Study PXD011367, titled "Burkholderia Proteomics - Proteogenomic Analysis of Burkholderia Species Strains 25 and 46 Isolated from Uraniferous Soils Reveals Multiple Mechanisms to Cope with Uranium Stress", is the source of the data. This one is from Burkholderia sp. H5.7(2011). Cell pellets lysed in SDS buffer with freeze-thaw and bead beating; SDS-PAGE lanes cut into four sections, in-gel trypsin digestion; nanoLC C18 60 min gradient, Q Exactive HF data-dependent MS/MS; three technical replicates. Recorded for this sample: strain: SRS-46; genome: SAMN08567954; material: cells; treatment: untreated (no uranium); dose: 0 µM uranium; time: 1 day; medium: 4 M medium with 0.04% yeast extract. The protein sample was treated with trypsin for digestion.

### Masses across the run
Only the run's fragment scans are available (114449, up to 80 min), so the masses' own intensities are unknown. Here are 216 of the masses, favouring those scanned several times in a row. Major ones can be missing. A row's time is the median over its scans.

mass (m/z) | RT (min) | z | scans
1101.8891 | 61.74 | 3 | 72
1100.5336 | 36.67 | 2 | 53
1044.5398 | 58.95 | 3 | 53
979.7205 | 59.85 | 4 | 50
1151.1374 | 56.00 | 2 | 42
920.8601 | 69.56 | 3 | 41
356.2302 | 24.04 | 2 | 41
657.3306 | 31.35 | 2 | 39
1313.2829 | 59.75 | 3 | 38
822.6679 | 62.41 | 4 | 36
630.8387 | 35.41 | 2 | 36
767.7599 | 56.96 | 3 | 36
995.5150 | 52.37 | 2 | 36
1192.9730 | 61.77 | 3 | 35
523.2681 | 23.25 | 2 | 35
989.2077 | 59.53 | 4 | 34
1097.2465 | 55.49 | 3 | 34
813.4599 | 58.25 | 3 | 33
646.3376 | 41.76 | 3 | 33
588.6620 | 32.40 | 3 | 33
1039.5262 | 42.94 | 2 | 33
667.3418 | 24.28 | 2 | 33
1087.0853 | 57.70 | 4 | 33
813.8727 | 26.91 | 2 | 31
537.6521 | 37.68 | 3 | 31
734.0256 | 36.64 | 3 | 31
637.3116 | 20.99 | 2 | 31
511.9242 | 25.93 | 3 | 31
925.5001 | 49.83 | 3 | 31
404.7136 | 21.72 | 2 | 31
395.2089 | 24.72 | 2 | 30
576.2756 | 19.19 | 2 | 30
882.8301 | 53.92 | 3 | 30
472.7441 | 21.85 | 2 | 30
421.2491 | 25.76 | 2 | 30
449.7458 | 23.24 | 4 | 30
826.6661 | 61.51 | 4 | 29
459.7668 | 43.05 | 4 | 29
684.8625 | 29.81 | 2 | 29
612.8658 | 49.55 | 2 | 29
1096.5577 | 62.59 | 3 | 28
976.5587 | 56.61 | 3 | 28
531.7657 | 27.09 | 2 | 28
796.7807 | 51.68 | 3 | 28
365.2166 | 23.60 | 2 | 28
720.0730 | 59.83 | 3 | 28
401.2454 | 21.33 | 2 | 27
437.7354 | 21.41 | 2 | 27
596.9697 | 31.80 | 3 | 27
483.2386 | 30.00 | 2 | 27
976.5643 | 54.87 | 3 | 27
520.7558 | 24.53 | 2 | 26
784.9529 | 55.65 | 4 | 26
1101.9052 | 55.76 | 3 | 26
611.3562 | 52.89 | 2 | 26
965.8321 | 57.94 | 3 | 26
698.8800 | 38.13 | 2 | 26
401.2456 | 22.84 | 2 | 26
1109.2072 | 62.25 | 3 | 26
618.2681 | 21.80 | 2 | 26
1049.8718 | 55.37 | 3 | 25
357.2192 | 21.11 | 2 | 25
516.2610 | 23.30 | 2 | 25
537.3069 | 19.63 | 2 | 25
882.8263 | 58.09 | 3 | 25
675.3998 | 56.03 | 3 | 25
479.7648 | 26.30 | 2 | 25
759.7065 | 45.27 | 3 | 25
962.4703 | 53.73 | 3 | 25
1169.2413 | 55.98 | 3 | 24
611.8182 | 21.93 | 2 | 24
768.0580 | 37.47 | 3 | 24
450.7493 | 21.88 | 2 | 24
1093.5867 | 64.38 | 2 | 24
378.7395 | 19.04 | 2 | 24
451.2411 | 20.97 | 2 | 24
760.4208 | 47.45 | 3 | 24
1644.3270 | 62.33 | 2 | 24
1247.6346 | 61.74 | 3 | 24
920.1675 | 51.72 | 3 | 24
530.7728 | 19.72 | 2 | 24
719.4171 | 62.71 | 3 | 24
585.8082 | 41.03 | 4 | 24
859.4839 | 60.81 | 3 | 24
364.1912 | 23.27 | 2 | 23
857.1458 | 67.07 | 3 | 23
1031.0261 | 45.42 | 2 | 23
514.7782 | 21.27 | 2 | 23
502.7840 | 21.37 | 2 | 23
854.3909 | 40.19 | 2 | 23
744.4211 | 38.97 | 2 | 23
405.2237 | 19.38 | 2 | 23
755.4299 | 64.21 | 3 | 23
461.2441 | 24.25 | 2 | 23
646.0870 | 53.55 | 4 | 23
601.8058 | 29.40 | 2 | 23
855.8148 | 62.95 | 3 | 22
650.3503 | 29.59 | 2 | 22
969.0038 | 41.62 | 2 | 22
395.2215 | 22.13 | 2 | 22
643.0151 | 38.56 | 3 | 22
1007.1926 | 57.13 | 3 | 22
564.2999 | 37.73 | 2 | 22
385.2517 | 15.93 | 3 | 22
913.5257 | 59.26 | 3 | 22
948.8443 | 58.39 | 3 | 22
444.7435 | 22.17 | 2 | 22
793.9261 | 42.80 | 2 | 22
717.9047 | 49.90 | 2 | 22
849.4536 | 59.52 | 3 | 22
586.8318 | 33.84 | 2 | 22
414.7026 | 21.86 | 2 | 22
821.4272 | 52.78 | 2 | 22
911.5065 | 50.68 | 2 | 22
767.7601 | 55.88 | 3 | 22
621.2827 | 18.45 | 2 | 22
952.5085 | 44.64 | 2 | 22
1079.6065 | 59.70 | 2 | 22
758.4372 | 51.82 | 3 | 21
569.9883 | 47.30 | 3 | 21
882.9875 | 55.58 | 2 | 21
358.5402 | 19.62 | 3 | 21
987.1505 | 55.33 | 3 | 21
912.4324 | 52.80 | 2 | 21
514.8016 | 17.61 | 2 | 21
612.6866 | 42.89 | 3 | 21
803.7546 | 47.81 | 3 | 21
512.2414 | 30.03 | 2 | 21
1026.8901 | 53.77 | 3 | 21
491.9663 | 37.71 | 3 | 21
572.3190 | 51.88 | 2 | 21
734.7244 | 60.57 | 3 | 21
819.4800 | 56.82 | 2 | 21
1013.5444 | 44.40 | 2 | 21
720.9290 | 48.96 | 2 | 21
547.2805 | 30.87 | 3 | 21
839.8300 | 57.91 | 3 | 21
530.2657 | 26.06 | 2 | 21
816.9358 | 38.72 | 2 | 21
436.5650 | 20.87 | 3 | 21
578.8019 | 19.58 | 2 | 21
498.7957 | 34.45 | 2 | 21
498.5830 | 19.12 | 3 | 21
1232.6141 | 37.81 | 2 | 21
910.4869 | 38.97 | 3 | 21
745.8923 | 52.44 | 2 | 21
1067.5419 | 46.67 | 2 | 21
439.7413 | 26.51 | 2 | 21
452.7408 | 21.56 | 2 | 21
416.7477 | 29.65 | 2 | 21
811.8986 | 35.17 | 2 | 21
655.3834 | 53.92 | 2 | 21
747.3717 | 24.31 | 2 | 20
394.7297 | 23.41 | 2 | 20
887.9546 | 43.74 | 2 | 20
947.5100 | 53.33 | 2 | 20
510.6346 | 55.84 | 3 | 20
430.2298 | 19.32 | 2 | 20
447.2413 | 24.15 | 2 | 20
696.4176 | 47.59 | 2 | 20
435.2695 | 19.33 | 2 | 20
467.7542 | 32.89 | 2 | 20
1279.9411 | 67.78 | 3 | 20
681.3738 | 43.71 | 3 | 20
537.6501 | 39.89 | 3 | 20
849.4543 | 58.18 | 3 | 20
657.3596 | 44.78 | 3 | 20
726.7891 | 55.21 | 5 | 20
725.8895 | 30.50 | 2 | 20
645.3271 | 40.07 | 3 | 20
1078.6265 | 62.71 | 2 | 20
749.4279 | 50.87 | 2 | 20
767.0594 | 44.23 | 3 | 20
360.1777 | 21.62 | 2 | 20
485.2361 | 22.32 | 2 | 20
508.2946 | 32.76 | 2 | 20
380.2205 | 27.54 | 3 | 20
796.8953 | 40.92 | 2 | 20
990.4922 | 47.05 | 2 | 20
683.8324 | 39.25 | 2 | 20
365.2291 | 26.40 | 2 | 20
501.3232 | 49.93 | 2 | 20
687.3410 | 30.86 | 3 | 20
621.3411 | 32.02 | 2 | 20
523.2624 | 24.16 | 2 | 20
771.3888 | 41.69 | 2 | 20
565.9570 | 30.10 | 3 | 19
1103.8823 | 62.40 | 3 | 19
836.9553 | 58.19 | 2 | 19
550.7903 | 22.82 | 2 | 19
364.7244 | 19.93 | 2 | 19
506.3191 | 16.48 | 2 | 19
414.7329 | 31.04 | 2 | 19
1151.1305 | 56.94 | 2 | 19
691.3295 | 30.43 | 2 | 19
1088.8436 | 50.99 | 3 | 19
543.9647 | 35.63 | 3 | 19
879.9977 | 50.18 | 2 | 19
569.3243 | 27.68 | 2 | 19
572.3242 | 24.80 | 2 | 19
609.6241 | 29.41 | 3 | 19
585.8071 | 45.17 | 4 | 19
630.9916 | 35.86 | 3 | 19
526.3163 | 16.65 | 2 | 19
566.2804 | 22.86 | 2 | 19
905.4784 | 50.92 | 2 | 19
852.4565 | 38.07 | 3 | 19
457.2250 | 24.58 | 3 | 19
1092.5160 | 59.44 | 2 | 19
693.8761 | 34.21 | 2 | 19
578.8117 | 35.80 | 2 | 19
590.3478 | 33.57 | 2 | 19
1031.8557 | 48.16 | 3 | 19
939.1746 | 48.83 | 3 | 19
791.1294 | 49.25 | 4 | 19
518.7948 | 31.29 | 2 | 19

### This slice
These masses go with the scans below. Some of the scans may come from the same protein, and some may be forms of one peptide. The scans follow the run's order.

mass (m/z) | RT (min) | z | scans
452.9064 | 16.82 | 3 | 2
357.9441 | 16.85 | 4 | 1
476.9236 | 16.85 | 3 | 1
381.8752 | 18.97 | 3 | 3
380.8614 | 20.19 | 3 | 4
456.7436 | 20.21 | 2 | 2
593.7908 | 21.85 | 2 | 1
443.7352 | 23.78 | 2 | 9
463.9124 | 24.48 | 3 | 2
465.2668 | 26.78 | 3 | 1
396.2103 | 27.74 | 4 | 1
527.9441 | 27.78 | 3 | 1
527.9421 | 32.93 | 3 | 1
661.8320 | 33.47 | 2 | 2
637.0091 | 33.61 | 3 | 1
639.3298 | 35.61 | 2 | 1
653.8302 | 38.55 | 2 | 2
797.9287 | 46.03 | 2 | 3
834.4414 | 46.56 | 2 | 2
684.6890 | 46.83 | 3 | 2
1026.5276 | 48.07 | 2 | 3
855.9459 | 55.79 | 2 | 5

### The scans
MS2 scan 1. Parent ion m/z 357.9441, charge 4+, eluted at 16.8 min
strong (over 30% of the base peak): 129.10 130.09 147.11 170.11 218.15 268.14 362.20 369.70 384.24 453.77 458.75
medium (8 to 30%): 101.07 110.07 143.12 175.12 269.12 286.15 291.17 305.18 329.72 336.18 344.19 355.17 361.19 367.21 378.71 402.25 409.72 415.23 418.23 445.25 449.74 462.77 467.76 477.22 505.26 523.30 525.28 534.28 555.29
Marked peaks: 147.11 y1, 218.15 y2, 305.18 y3, 362.20 y4, 415.23 y8²⁺, 458.75 y9²⁺, 286.15 b2, 378.71 b6²⁺, 534.28 b9²⁺, 129.10 y1-H2O, 130.09 y1-NH3, 344.19 y4-H2O, 449.74 y9-H2O²⁺, 268.14 b2-H2O, 269.12 b2-NH3, 367.21 b3-H2O, 369.70 b6-H2O²⁺, 418.23 b7-H2O²⁺, 467.76 b8-H2O²⁺, 525.28 b9-H2O²⁺, 384.24 internal-RVQ, 101.07 Imm-Q
Candidates:
- ERVQSRPVDGSAK - firm, 99%
From: 3-methylmercaptopropionyl-CoA dehydrogenase (E3D37_28310, A0AAX2RJL8, Burkholderia cepacia)

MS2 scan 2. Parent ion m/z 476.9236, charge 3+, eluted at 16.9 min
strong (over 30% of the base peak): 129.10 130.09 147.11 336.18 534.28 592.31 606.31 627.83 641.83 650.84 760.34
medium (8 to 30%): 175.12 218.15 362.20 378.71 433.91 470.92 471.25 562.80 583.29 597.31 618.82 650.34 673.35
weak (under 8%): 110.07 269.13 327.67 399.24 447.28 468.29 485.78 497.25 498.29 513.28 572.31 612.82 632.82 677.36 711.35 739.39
Same neutral mass as scan 1, at another charge and at about the same time. The peaks in common include that scan's b6²⁺, b9²⁺, y1, y2 and y4.
Marked peaks: 147.11 y1, 218.15 y2, 362.20 y4, 673.35 y7, 572.31 y11²⁺, 433.91 y12³⁺, 513.28 b4, 378.71 b6²⁺, 534.28 b9²⁺, 562.80 b10²⁺, 606.31 b11²⁺, 641.83 b12²⁺, 129.10 y1-H2O, 130.09 y1-NH3, 269.13 b2-NH3, 583.29 b5-NH3, 739.39 b6-NH3, 597.31 b11-H2O²⁺, 632.82 b12-H2O²⁺, 470.92 precursor-H2O³⁺, 471.25 precursor-NH3³⁺
Candidates:
- ERVQSRPVDGSAK - firm, 99%
From: 3-methylmercaptopropionyl-CoA dehydrogenase (E3D37_28310, A0AAX2RJL8, Burkholderia cepacia)

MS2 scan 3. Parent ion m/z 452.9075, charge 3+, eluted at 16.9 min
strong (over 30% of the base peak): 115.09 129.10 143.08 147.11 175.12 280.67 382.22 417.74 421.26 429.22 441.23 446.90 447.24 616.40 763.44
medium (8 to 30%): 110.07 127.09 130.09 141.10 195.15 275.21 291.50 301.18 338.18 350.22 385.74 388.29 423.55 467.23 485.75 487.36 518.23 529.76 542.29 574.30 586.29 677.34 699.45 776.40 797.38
Marked peaks: 175.12 y1, 301.18 y5²⁺, 485.75 y8-NH3²⁺, 542.29 y9-NH3²⁺, 467.23 b4-H2O, 446.90 precursor-H2O³⁺, 447.24 precursor-NH3³⁺
Candidates:
- QQLDRDRAQAR - tentative, 40%
From: RND transporter MFP subunit (WL73_25060, A0A107EH29, Burkholderia ubonensis), if the peptide is right
Likely interfering peptide: AAM(+15.99)EVLKK [z=2] - 143.08 b2, 147.11 y1, 275.21 y2, 388.29 y3, 487.36 y4, 518.23 b5, 616.40 y5, 763.44 y6

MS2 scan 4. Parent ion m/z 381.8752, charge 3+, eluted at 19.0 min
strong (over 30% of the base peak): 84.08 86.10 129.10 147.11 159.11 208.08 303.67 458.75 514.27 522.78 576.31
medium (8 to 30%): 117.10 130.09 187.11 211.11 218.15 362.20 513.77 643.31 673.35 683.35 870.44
Compared with scan 1, this peptide measures about 285.14 Da lighter. The peaks in common include scan 1's y1, y2, y4 and y9²⁺.
Marked peaks: 147.11 y1, 218.15 y2, 362.20 y4, 673.35 y7, 458.75 y9²⁺, 522.78 y10²⁺, 129.10 y1-H2O, 130.09 y1-NH3, 513.77 y10-H2O²⁺, 514.27 y10-NH3²⁺, 211.11 b2-NH3, 84.08 Imm-K-NH3
Candidates:
- VQSRPVDGSAK - firm, 99%
From: 3-methylmercaptopropionyl-CoA dehydrogenase (E3D37_28310, A0AAX2RJL8, Burkholderia cepacia)

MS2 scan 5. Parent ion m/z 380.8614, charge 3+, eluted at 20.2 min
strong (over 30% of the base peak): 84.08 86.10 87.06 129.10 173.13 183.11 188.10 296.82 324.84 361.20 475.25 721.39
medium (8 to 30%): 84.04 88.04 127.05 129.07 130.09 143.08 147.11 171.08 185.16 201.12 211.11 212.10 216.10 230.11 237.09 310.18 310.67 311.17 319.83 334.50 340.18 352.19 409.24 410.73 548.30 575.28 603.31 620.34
Marked peaks: -
Candidates: unidentified

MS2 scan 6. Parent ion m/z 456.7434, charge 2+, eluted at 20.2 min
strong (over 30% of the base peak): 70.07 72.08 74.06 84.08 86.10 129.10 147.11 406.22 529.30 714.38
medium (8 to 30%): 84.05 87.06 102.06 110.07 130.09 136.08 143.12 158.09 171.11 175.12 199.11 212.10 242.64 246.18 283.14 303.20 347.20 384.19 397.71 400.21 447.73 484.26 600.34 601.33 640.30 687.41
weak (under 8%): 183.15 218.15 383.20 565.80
Marked peaks: 147.11 y1, 246.18 y2, 303.20 y3, 529.30 y5, 600.34 y6, 714.38 y7, 406.22 y8²⁺, 199.11 b2, 384.19 b4, 129.10 y1-H2O, 130.09 y1-NH3, 397.71 y8-NH3²⁺, 74.06 a1, 171.11 a2, 212.10 internal-PN, 283.14 internal-PNA, 70.07 Imm-P, 72.08 Imm-V, 84.05 Imm-E-H2O, 84.08 Imm-K-NH3, 87.06 Imm-N, 102.06 Imm-E
Candidates:
- TPNAPEGVK - firm, 99%
From: 3-methylmercaptopropionyl-CoA dehydrogenase (E3D37_28310, A0AAX2RJL8, Burkholderia cepacia)

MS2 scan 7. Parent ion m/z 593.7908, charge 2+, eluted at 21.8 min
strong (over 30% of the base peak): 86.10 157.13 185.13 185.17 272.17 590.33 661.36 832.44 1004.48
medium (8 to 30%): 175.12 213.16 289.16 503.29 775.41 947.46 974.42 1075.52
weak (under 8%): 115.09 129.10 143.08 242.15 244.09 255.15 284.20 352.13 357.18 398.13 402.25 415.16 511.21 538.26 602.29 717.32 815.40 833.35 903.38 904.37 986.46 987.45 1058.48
Marked peaks: 175.12 y1, 272.17 y2, 602.29 y5, 717.32 y6, 903.38 y8, 974.42 y9, 213.16 b2, 284.20 b3, 255.15 y2-NH3, 185.17 a2, 115.09 internal-AA-CO, 143.08 internal-AA, 242.15 internal-VAA, 244.09 internal-DQ, 357.18 internal-VAAD, 86.10 Imm-L/I
Candidates:
- LVAADDQSDPR - firm, 99%
From: Branched chain amino acid ABC transporter substrate-binding protein (WL73_01170, A0A107FKR4, Burkholderia ubonensis)

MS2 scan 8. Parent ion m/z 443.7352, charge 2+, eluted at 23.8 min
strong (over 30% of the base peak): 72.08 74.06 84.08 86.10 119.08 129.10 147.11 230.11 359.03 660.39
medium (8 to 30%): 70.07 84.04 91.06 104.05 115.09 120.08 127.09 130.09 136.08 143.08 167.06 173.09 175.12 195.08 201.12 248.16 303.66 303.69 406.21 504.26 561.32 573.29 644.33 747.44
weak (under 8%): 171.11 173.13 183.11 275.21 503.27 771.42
Marked peaks: -
Candidates: unassigned

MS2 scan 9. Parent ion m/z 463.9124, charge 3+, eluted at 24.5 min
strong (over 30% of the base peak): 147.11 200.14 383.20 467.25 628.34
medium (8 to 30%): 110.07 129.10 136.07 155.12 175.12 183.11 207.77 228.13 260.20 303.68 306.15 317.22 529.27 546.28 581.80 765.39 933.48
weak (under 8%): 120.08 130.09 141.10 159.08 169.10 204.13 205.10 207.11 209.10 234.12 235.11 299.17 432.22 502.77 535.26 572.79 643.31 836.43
Marked peaks: 175.12 y1, 432.22 y3, 628.34 y5, 765.39 y6, 383.20 y6²⁺, 836.43 y7, 933.48 y8, 467.25 y8²⁺, 502.77 y9²⁺, 546.28 y10²⁺, 581.80 y11²⁺, 228.13 b2, 299.17 b3, 572.79 y11-H2O²⁺, 200.14 a2, 141.10 internal-AP-CO, 159.08 internal-AS, 169.10 internal-AP, 209.10 internal-AH, 306.15 internal-PAH, 110.07 Imm-H
Candidates:
- NLASAPAHPVQER - firm, 99%
From: Ribose ABC transporter permease (WJ33_36635, A0A102H9K0, Burkholderia ubonensis)

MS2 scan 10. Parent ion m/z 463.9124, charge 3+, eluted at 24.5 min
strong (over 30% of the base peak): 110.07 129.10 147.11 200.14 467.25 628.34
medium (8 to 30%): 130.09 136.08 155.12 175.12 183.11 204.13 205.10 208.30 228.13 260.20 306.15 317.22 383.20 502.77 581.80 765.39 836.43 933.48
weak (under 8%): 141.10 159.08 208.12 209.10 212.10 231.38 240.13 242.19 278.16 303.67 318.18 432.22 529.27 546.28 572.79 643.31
The same precursor as scan 9 and at about the same time. Shared peaks include scan 9's y6, y6²⁺, y7, y8, y8²⁺, y9²⁺, y10²⁺ and y11²⁺.
Marked peaks: 175.12 y1, 432.22 y3, 628.34 y5, 765.39 y6, 383.20 y6²⁺, 836.43 y7, 933.48 y8, 467.25 y8²⁺, 502.77 y9²⁺, 546.28 y10²⁺, 581.80 y11²⁺, 228.13 b2, 572.79 y11-H2O²⁺, 200.14 a2, 159.08 internal-AS, 209.10 internal-AH, 240.13 internal-APA, 306.15 internal-PAH, 110.07 Imm-H
Candidates:
- NLASAPAHPVQER - firm, 99%
From: Ribose ABC transporter permease (WJ33_36635, A0A102H9K0, Burkholderia ubonensis)

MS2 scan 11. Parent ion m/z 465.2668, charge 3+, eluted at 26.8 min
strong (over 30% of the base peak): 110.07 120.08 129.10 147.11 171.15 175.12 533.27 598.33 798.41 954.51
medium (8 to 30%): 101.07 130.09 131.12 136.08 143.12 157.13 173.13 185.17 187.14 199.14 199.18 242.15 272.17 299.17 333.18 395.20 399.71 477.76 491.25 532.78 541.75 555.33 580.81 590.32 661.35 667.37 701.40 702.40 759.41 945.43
Marked peaks: 147.11 y1, 333.18 y3, 491.25 y5, 590.32 y6, 661.35 y7, 798.41 y8, 399.71 y8²⁺, 954.51 y10, 477.76 y10²⁺, 598.33 y12²⁺, 199.14 b2, 129.10 y1-H2O, 130.09 y1-NH3, 532.78 y11-H2O²⁺, 533.27 y11-NH3²⁺, 171.15 a2, 242.15 internal-LQ, 299.17 internal-LQG, 395.20 internal-HAVS, 101.07 Imm-Q, 110.07 Imm-H
Candidates:
- VVLQGVHAVSAGEK - firm, 99%
From: RND transporter MFP subunit (WL73_25060, A0A107EH29, Burkholderia ubonensis)

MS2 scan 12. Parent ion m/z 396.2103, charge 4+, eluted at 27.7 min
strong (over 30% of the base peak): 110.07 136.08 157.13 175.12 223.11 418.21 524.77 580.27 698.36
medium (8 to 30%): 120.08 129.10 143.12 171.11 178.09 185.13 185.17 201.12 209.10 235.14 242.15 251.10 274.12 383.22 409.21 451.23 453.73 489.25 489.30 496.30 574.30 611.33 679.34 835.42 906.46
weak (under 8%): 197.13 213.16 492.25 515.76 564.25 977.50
Marked peaks: 175.12 y1, 383.22 y3, 496.30 y4, 611.33 y5, 698.36 y6, 835.42 y7, 418.21 y7²⁺, 906.46 y8, 453.73 y8²⁺, 977.50 y9, 489.25 y9²⁺, 524.77 y10²⁺, 574.30 y11²⁺, 201.12 b2, 409.21 y7-H2O²⁺, 515.76 y10-H2O²⁺, 143.12 internal-VA-CO, 157.13 internal-LA-CO, 171.11 internal-VA, 185.13 internal-LA, 209.10 internal-AH, 242.15 internal-VAA, 110.07 Imm-H, 136.08 Imm-Y
Candidates:
- SLAYVAAAHSDIAHR - firm, 99%
From: 3-methylmercaptopropionyl-CoA dehydrogenase (E3D37_28310, A0AAX2RJL8, Burkholderia cepacia)

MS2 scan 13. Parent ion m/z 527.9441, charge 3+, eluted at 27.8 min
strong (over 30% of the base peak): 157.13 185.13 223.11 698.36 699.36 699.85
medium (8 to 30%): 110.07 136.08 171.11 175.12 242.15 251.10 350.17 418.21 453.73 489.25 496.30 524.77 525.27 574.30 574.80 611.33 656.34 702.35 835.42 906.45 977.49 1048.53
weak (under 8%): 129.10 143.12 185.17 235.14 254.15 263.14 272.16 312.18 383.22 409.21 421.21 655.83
The same neutral mass as scan 12, in a different charge state and at about the same time. The peaks in common include that scan's y7, y7²⁺, y8, y8²⁺, y9, y9²⁺, y10²⁺ and y11²⁺.
Marked peaks: 175.12 y1, 312.18 y2, 383.22 y3, 496.30 y4, 611.33 y5, 698.36 y6, 835.42 y7, 418.21 y7²⁺, 906.45 y8, 453.73 y8²⁺, 977.49 y9, 489.25 y9²⁺, 1048.53 y10, 524.77 y10²⁺, 574.30 y11²⁺, 655.83 y12²⁺, 272.16 b3, 409.21 y7-H2O²⁺, 254.15 b3-H2O, 143.12 internal-VA-CO, 157.13 internal-LA-CO, 171.11 internal-VA, 185.13 internal-LA, 235.14 internal-YV-CO, 242.15 internal-VAA, 263.14 internal-YV, 110.07 Imm-H, 136.08 Imm-Y, 525.27 y10²⁺ M+1, 574.80 y11²⁺ M+1
Candidates:
- SLAYVAAAHSDIAHR - firm, 99%
From: 3-methylmercaptopropionyl-CoA dehydrogenase (E3D37_28310, A0AAX2RJL8, Burkholderia cepacia)

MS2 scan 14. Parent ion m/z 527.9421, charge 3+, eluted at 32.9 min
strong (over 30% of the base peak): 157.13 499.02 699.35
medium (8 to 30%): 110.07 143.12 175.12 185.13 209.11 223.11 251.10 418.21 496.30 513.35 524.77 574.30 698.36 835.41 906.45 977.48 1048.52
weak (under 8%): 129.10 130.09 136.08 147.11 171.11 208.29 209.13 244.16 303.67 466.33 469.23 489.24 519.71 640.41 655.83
Same precursor as scan 13, but 5 min later. The peaks in common include scan 13's y7²⁺, y8, y9, y9²⁺, y10, y10²⁺, y11²⁺ and y12²⁺.
Marked peaks: 175.12 y1, 496.30 y4, 698.36 y6, 835.41 y7, 418.21 y7²⁺, 906.45 y8, 977.48 y9, 489.24 y9²⁺, 1048.52 y10, 524.77 y10²⁺, 574.30 y11²⁺, 655.83 y12²⁺, 244.16 a3, 110.07 Imm-H, 136.08 Imm-Y
Candidates:
- SLAYVAAAHSDIAHR - firm, 99%
From: 3-methylmercaptopropionyl-CoA dehydrogenase (E3D37_28310, A0AAX2RJL8, Burkholderia cepacia)

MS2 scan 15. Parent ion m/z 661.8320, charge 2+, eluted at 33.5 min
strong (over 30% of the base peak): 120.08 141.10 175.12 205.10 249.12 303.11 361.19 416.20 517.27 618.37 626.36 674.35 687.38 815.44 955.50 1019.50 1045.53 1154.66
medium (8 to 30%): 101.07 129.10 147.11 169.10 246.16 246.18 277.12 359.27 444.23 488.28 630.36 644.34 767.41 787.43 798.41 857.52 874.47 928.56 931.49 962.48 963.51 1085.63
Marked peaks: 175.12 y1, 517.27 y5, 630.36 y6, 687.38 y7, 815.44 y8, 1019.50 y10, 205.10 b2, 361.19 b4, 962.48 b10, 798.41 y8-NH3, 955.50 y10-CH4SO, 444.23 b5-CH4SO, 101.07 Imm-Q, 120.08 Imm-F
Candidates:
- FGVGM(+15.99)QGIGVADR - firm, 99%
From: 3-methylmercaptopropionyl-CoA dehydrogenase (E3D37_28310, A0AAX2RJL8, Burkholderia cepacia)

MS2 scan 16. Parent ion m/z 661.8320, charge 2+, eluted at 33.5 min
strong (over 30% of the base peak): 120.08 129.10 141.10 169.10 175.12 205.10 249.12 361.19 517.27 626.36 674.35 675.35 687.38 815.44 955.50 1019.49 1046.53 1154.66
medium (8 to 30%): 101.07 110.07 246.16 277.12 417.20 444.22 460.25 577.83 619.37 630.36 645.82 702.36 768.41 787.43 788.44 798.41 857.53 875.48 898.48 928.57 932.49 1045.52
Same precursor as scan 15 and at about the same time. Shared peaks include scan 15's b2, b4, y1, y5, y6, y7, y8 and y10.
Marked peaks: 175.12 y1, 460.25 y4, 517.27 y5, 630.36 y6, 687.38 y7, 815.44 y8, 1019.49 y10, 205.10 b2, 361.19 b4, 798.41 y8-NH3, 898.48 y9-CH4SO, 955.50 y10-CH4SO, 444.22 b5-CH4SO, 101.07 Imm-Q, 120.08 Imm-F
Candidates:
- FGVGM(+15.99)QGIGVADR - firm, 99%
From: 3-methylmercaptopropionyl-CoA dehydrogenase (E3D37_28310, A0AAX2RJL8, Burkholderia cepacia)

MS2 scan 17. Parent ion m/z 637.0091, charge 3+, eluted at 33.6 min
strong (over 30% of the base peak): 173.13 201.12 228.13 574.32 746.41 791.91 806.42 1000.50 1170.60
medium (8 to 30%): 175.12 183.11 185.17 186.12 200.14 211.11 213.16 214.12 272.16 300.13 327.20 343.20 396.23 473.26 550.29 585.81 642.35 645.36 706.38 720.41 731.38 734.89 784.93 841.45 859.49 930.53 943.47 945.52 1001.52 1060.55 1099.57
Marked peaks: 175.12 y1, 806.42 y8, 943.47 y9, 1000.50 y10, 1099.57 y11, 550.29 y11²⁺, 1170.60 y12, 585.81 y12²⁺, 642.35 y13²⁺, 706.38 y15²⁺, 734.89 y16²⁺, 791.91 y17²⁺, 841.45 y18²⁺, 228.13 b2, 327.20 b3, 211.11 b2-NH3, 200.14 a2, 186.12 internal-NV-CO, 214.12 internal-NV, 300.13 internal-NGGA
Candidates:
- LNVNGGAIAVGHPYGVSGAR - firm, 99%
From: Acetyl-CoA C-acyltransferase (JAO13_28865, A0A8I1AZN5, Burkholderia cepacia)

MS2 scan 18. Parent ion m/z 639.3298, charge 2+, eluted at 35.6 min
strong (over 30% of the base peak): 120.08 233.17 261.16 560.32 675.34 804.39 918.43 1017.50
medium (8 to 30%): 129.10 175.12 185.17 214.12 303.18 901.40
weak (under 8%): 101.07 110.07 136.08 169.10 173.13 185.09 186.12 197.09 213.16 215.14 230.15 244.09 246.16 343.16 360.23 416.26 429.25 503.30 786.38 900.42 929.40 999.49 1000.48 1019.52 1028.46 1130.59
Marked peaks: 175.12 y1, 246.16 y2, 303.18 y3, 416.26 y4, 503.30 y5, 560.32 y6, 675.34 y7, 804.39 y8, 918.43 y9, 1017.50 y10, 1130.59 y11, 261.16 b2, 360.23 b3, 786.38 y8-H2O, 900.42 y9-H2O, 901.40 y9-NH3, 999.49 y10-H2O, 1000.48 y10-NH3, 233.17 a2, 185.17 internal-LV-CO, 186.12 internal-VN-CO, 213.16 internal-LV, 214.12 internal-VN, 244.09 internal-NE, 343.16 internal-VNE, 120.08 Imm-F
Candidates:
- FLVNEDGSLGAR - firm, 99%
From: 3-methylmercaptopropionyl-CoA dehydrogenase (E3D37_28310, A0AAX2RJL8, Burkholderia cepacia)

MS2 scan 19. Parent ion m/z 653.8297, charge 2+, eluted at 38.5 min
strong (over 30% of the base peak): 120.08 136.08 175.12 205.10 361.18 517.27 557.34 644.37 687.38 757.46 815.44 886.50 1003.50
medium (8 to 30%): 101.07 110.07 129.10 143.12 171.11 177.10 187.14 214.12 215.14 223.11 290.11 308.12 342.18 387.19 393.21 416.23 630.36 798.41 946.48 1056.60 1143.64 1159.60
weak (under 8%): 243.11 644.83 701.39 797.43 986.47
Compared with scan 15, the neutral mass is about 16.00 Da lighter. Shared peaks include that scan's b2, b4, y1, y5, y6, y7 and y8. Shifted by that mass: that scan's b10 to 946.48, y10 to 1003.50.
Marked peaks: 175.12 y1, 517.27 y5, 630.36 y6, 687.38 y7, 815.44 y8, 1003.50 y10, 1159.60 y12, 205.10 b2, 361.18 b4, 946.48 b10, 797.43 y8-H2O, 798.41 y8-NH3, 986.47 y10-NH3, 177.10 a2, 644.83 precursor-H2O²⁺, 143.12 internal-GI-CO, 171.11 internal-GI, 214.12 internal-GVG, 101.07 Imm-Q, 120.08 Imm-F
Candidates:
- FGVGMQGIGVADR - firm, 99%
From: 3-methylmercaptopropionyl-CoA dehydrogenase (E3D37_28310, A0AAX2RJL8, Burkholderia cepacia)

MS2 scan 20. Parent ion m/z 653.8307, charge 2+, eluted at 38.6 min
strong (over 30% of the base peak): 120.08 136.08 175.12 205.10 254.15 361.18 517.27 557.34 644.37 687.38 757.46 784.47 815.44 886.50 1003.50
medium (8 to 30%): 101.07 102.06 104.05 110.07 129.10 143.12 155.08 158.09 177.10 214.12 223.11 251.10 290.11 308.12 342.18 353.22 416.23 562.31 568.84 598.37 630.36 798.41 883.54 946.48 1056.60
The same precursor as scan 19 and at about the same time. Recurring here: scan 19's b4, b10, y1, y5, y6, y7, y8 and y10.
Marked peaks: 175.12 y1, 517.27 y5, 630.36 y6, 687.38 y7, 815.44 y8, 1003.50 y10, 205.10 b2, 361.18 b4, 946.48 b10, 158.09 y1-NH3, 798.41 y8-NH3, 177.10 a2, 214.12 internal-GVG, 101.07 Imm-Q, 104.05 Imm-M, 120.08 Imm-F
Candidates:
- FGVGMQGIGVADR - firm, 99%
From: 3-methylmercaptopropionyl-CoA dehydrogenase (E3D37_28310, A0AAX2RJL8, Burkholderia cepacia)

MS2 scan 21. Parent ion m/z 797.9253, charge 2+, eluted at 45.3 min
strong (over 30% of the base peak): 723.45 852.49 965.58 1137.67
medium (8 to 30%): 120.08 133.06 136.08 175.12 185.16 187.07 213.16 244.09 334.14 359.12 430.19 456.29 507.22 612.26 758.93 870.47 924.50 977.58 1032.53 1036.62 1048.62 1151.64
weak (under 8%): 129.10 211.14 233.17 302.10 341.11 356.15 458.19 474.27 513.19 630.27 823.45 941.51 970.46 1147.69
Marked peaks: 175.12 y1, 456.29 y4, 723.45 y7, 852.49 y8, 965.58 y9, 1036.62 y10, 1137.67 y11, 302.10 b3, 359.12 b4, 458.19 b5, 630.27 b7, 341.11 b4-H2O, 612.26 b7-H2O, 430.19 a5, 187.07 internal-GE, 211.14 internal-LP, 244.09 internal-GEG
Candidates:
- DGEGVTALEPGLPLAR - firm, 99%
From: Branched chain amino acid ABC transporter substrate-binding protein (WL73_01170, A0A107FKR4, Burkholderia ubonensis)

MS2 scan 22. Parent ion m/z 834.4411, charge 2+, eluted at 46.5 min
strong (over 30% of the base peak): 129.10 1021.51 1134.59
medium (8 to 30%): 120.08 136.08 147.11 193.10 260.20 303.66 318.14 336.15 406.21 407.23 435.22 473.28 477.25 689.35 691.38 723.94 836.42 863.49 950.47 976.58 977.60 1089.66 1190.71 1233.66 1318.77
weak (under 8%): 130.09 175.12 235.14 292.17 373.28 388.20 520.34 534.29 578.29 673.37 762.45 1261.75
Marked peaks: 175.12 y1, 473.28 y4, 689.35 y6, 836.42 y7, 950.47 y8, 1021.51 y9, 1134.59 y10, 1233.66 y11, 336.15 b3, 435.22 b4, 534.29 b5, 318.14 b3-H2O, 407.23 a4, 120.08 Imm-F, 136.08 Imm-Y
Candidates:
- ATYVVLANFTDQGIR - firm, 99%
From: GYD family protein (WT26_18250, A0A1B4PUX2, Burkholderia cepacia)

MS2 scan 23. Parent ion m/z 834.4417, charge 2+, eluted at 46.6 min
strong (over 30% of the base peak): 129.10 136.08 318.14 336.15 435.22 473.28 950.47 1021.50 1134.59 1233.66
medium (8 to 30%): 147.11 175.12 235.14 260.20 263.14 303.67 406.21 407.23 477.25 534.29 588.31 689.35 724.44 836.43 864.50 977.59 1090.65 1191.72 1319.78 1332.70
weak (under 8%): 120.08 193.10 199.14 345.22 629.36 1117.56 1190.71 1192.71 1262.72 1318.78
Same precursor as scan 22 and at about the same time. Recurring here: scan 22's y1, y4, y6, y7, y8, y9, y10 and y11.
Marked peaks: 175.12 y1, 345.22 y3, 473.28 y4, 588.31 y5, 689.35 y6, 836.43 y7, 950.47 y8, 1021.50 y9, 1134.59 y10, 1233.66 y11, 336.15 b3, 435.22 b4, 534.29 b5, 1117.56 y10-NH3, 318.14 b3-H2O, 629.36 b6-H2O, 407.23 a4, 199.14 internal-VV, 235.14 internal-YV-CO, 263.14 internal-YV, 120.08 Imm-F, 136.08 Imm-Y
Candidates:
- ATYVVLANFTDQGIR - firm, 99%
From: GYD family protein (WT26_18250, A0A1B4PUX2, Burkholderia cepacia)

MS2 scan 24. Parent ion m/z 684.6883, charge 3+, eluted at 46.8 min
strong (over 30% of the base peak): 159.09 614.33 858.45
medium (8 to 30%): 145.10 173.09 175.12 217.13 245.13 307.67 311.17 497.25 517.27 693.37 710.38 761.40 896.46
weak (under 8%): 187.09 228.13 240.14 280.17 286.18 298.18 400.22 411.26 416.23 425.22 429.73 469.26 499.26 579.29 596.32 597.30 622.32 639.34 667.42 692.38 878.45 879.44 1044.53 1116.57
Marked peaks: 614.33 b6, 307.67 b6²⁺, 761.40 b7, 858.45 b8, 429.73 b8²⁺, 596.32 b11²⁺, 597.30 b6-NH3, 217.13 internal-FP-CO, 245.13 internal-FP, 497.25 internal-VPHY, 159.09 Imm-W
Candidates:
- LAREGSFPVPHYWEHVK - good, 85%
From: Hydrolase (WT26_25215, A0A1B4PZ86, Burkholderia cepacia)

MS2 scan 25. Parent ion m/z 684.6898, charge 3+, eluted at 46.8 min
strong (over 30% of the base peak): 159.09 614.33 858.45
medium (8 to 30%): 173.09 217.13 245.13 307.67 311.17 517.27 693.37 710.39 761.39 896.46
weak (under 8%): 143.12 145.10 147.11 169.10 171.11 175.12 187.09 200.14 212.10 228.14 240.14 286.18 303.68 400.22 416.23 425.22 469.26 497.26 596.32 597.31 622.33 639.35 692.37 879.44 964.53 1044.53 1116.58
The same precursor as scan 24 and at about the same time. The peaks in common include that scan's b6, b6²⁺, b7, b8 and b11²⁺.
Marked peaks: 147.11 y1, 614.33 b6, 307.67 b6²⁺, 761.39 b7, 858.45 b8, 596.32 b11²⁺, 217.13 internal-FP-CO, 245.13 internal-FP, 159.09 Imm-W
Candidates:
- LAREGSFPVPHYWEHVK - fair, 75%
From: Hydrolase (WT26_25215, A0A1B4PZ86, Burkholderia cepacia), if the peptide is right

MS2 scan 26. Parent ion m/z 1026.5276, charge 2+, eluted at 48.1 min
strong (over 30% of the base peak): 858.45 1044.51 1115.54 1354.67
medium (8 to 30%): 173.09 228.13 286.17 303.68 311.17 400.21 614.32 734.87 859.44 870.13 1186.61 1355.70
Marked peaks: 614.32 b6, 858.45 b8, 1354.67 b12
Candidates:
- LAREGSFPVPHYWEHVK - tentative, 60%
From: Hydrolase (WT26_25215, A0A1B4PZ86, Burkholderia cepacia), if the peptide is right

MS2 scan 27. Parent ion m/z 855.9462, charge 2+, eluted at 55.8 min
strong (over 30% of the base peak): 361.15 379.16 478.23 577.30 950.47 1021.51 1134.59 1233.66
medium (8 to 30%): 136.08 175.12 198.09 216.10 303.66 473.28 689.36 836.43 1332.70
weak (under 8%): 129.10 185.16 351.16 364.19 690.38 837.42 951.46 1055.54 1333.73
Against scan 23, this peptide measures about 43.01 Da heavier. Shared peaks include scan 23's y1, y4, y6, y7, y8, y9, y10 and y11. Shifted by that mass: that scan's b3 to 379.16, b4 to 478.23, b5 to 577.30.
Marked peaks: 175.12 y1, 473.28 y4, 689.36 y6, 836.43 y7, 950.47 y8, 1021.51 y9, 1134.59 y10, 1233.66 y11, 216.10 b2, 379.16 b3, 478.23 b4, 577.30 b5, 690.38 b6, 198.09 b2-H2O, 361.15 b3-H2O, 351.16 a3, 364.19 internal-TYV, 136.08 Imm-Y
Candidates:
- (+43.01)-ATYVVLANFTDQGIR - good, 90%
From: GYD family protein (WT26_18250, A0A1B4PUX2, Burkholderia cepacia)

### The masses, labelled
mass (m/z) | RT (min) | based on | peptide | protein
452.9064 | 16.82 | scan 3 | QQLDRDRAQAR (only a guess) | RND transporter MFP subunit (A0A107EH29), if the peptide is right
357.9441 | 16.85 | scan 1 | ERVQSRPVDGSAK | 3-methylmercaptopropionyl-CoA dehydrogenase (A0AAX2RJL8)
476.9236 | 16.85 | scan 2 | ERVQSRPVDGSAK | 3-methylmercaptopropionyl-CoA dehydrogenase (A0AAX2RJL8)
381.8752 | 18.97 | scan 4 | VQSRPVDGSAK | 3-methylmercaptopropionyl-CoA dehydrogenase (A0AAX2RJL8)
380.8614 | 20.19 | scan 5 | unassigned | -
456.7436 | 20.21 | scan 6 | TPNAPEGVK | 3-methylmercaptopropionyl-CoA dehydrogenase (A0AAX2RJL8)
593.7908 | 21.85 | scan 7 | LVAADDQSDPR | Branched chain amino acid ABC transporter substrate-binding protein (A0A107FKR4)
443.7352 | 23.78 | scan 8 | unassigned | -
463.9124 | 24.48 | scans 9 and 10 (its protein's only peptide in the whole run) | NLASAPAHPVQER | Ribose ABC transporter permease (A0A102H9K0) (rests on one peptide)
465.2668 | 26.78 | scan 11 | VVLQGVHAVSAGEK | RND transporter MFP subunit (A0A107EH29)
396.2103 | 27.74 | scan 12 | SLAYVAAAHSDIAHR | 3-methylmercaptopropionyl-CoA dehydrogenase (A0AAX2RJL8)
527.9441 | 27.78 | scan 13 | SLAYVAAAHSDIAHR | 3-methylmercaptopropionyl-CoA dehydrogenase (A0AAX2RJL8)
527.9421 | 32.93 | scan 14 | SLAYVAAAHSDIAHR | 3-methylmercaptopropionyl-CoA dehydrogenase (A0AAX2RJL8)
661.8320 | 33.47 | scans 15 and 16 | FGVGM(+15.99)QGIGVADR | 3-methylmercaptopropionyl-CoA dehydrogenase (A0AAX2RJL8)
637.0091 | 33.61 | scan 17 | LNVNGGAIAVGHPYGVSGAR | Acetyl-CoA C-acyltransferase (A0A8I1AZN5)
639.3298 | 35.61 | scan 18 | FLVNEDGSLGAR | 3-methylmercaptopropionyl-CoA dehydrogenase (A0AAX2RJL8)
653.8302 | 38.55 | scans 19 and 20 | FGVGMQGIGVADR | 3-methylmercaptopropionyl-CoA dehydrogenase (A0AAX2RJL8)
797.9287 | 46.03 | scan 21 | DGEGVTALEPGLPLAR | Branched chain amino acid ABC transporter substrate-binding protein (A0A107FKR4)
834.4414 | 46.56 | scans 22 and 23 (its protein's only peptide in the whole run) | ATYVVLANFTDQGIR | GYD family protein (A0A1B4PUX2) (rests on one peptide)
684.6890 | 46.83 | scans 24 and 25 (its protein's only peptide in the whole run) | LAREGSFPVPHYWEHVK | Hydrolase (A0A1B4PZ86) (rests on one peptide)
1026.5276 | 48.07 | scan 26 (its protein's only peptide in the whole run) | LAREGSFPVPHYWEHVK (uncertain) | Hydrolase (A0A1B4PZ86), if the peptide is right (rests on one peptide)
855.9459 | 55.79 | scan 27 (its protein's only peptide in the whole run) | (+43.01)-ATYVVLANFTDQGIR | GYD family protein (A0A1B4PUX2) (rests on one peptide)

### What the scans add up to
- Scans 1, 2, 4, 6, 12, 13, 14, 15, 16, 18, 19 and 20: 6 peptides of 3-methylmercaptopropionyl-CoA dehydrogenase (E3D37_28310, A0AAX2RJL8, Burkholderia cepacia). These scans cover residues 215-223, 233-244, 298-310, 321-333 and 360-374 of its 596 residues.
- Scans 7 and 21: 2 peptides of Branched chain amino acid ABC transporter substrate-binding protein (WL73_01170, A0A107FKR4, Burkholderia ubonensis). These scans cover residues 78-88 and 272-287 of its 388 residues.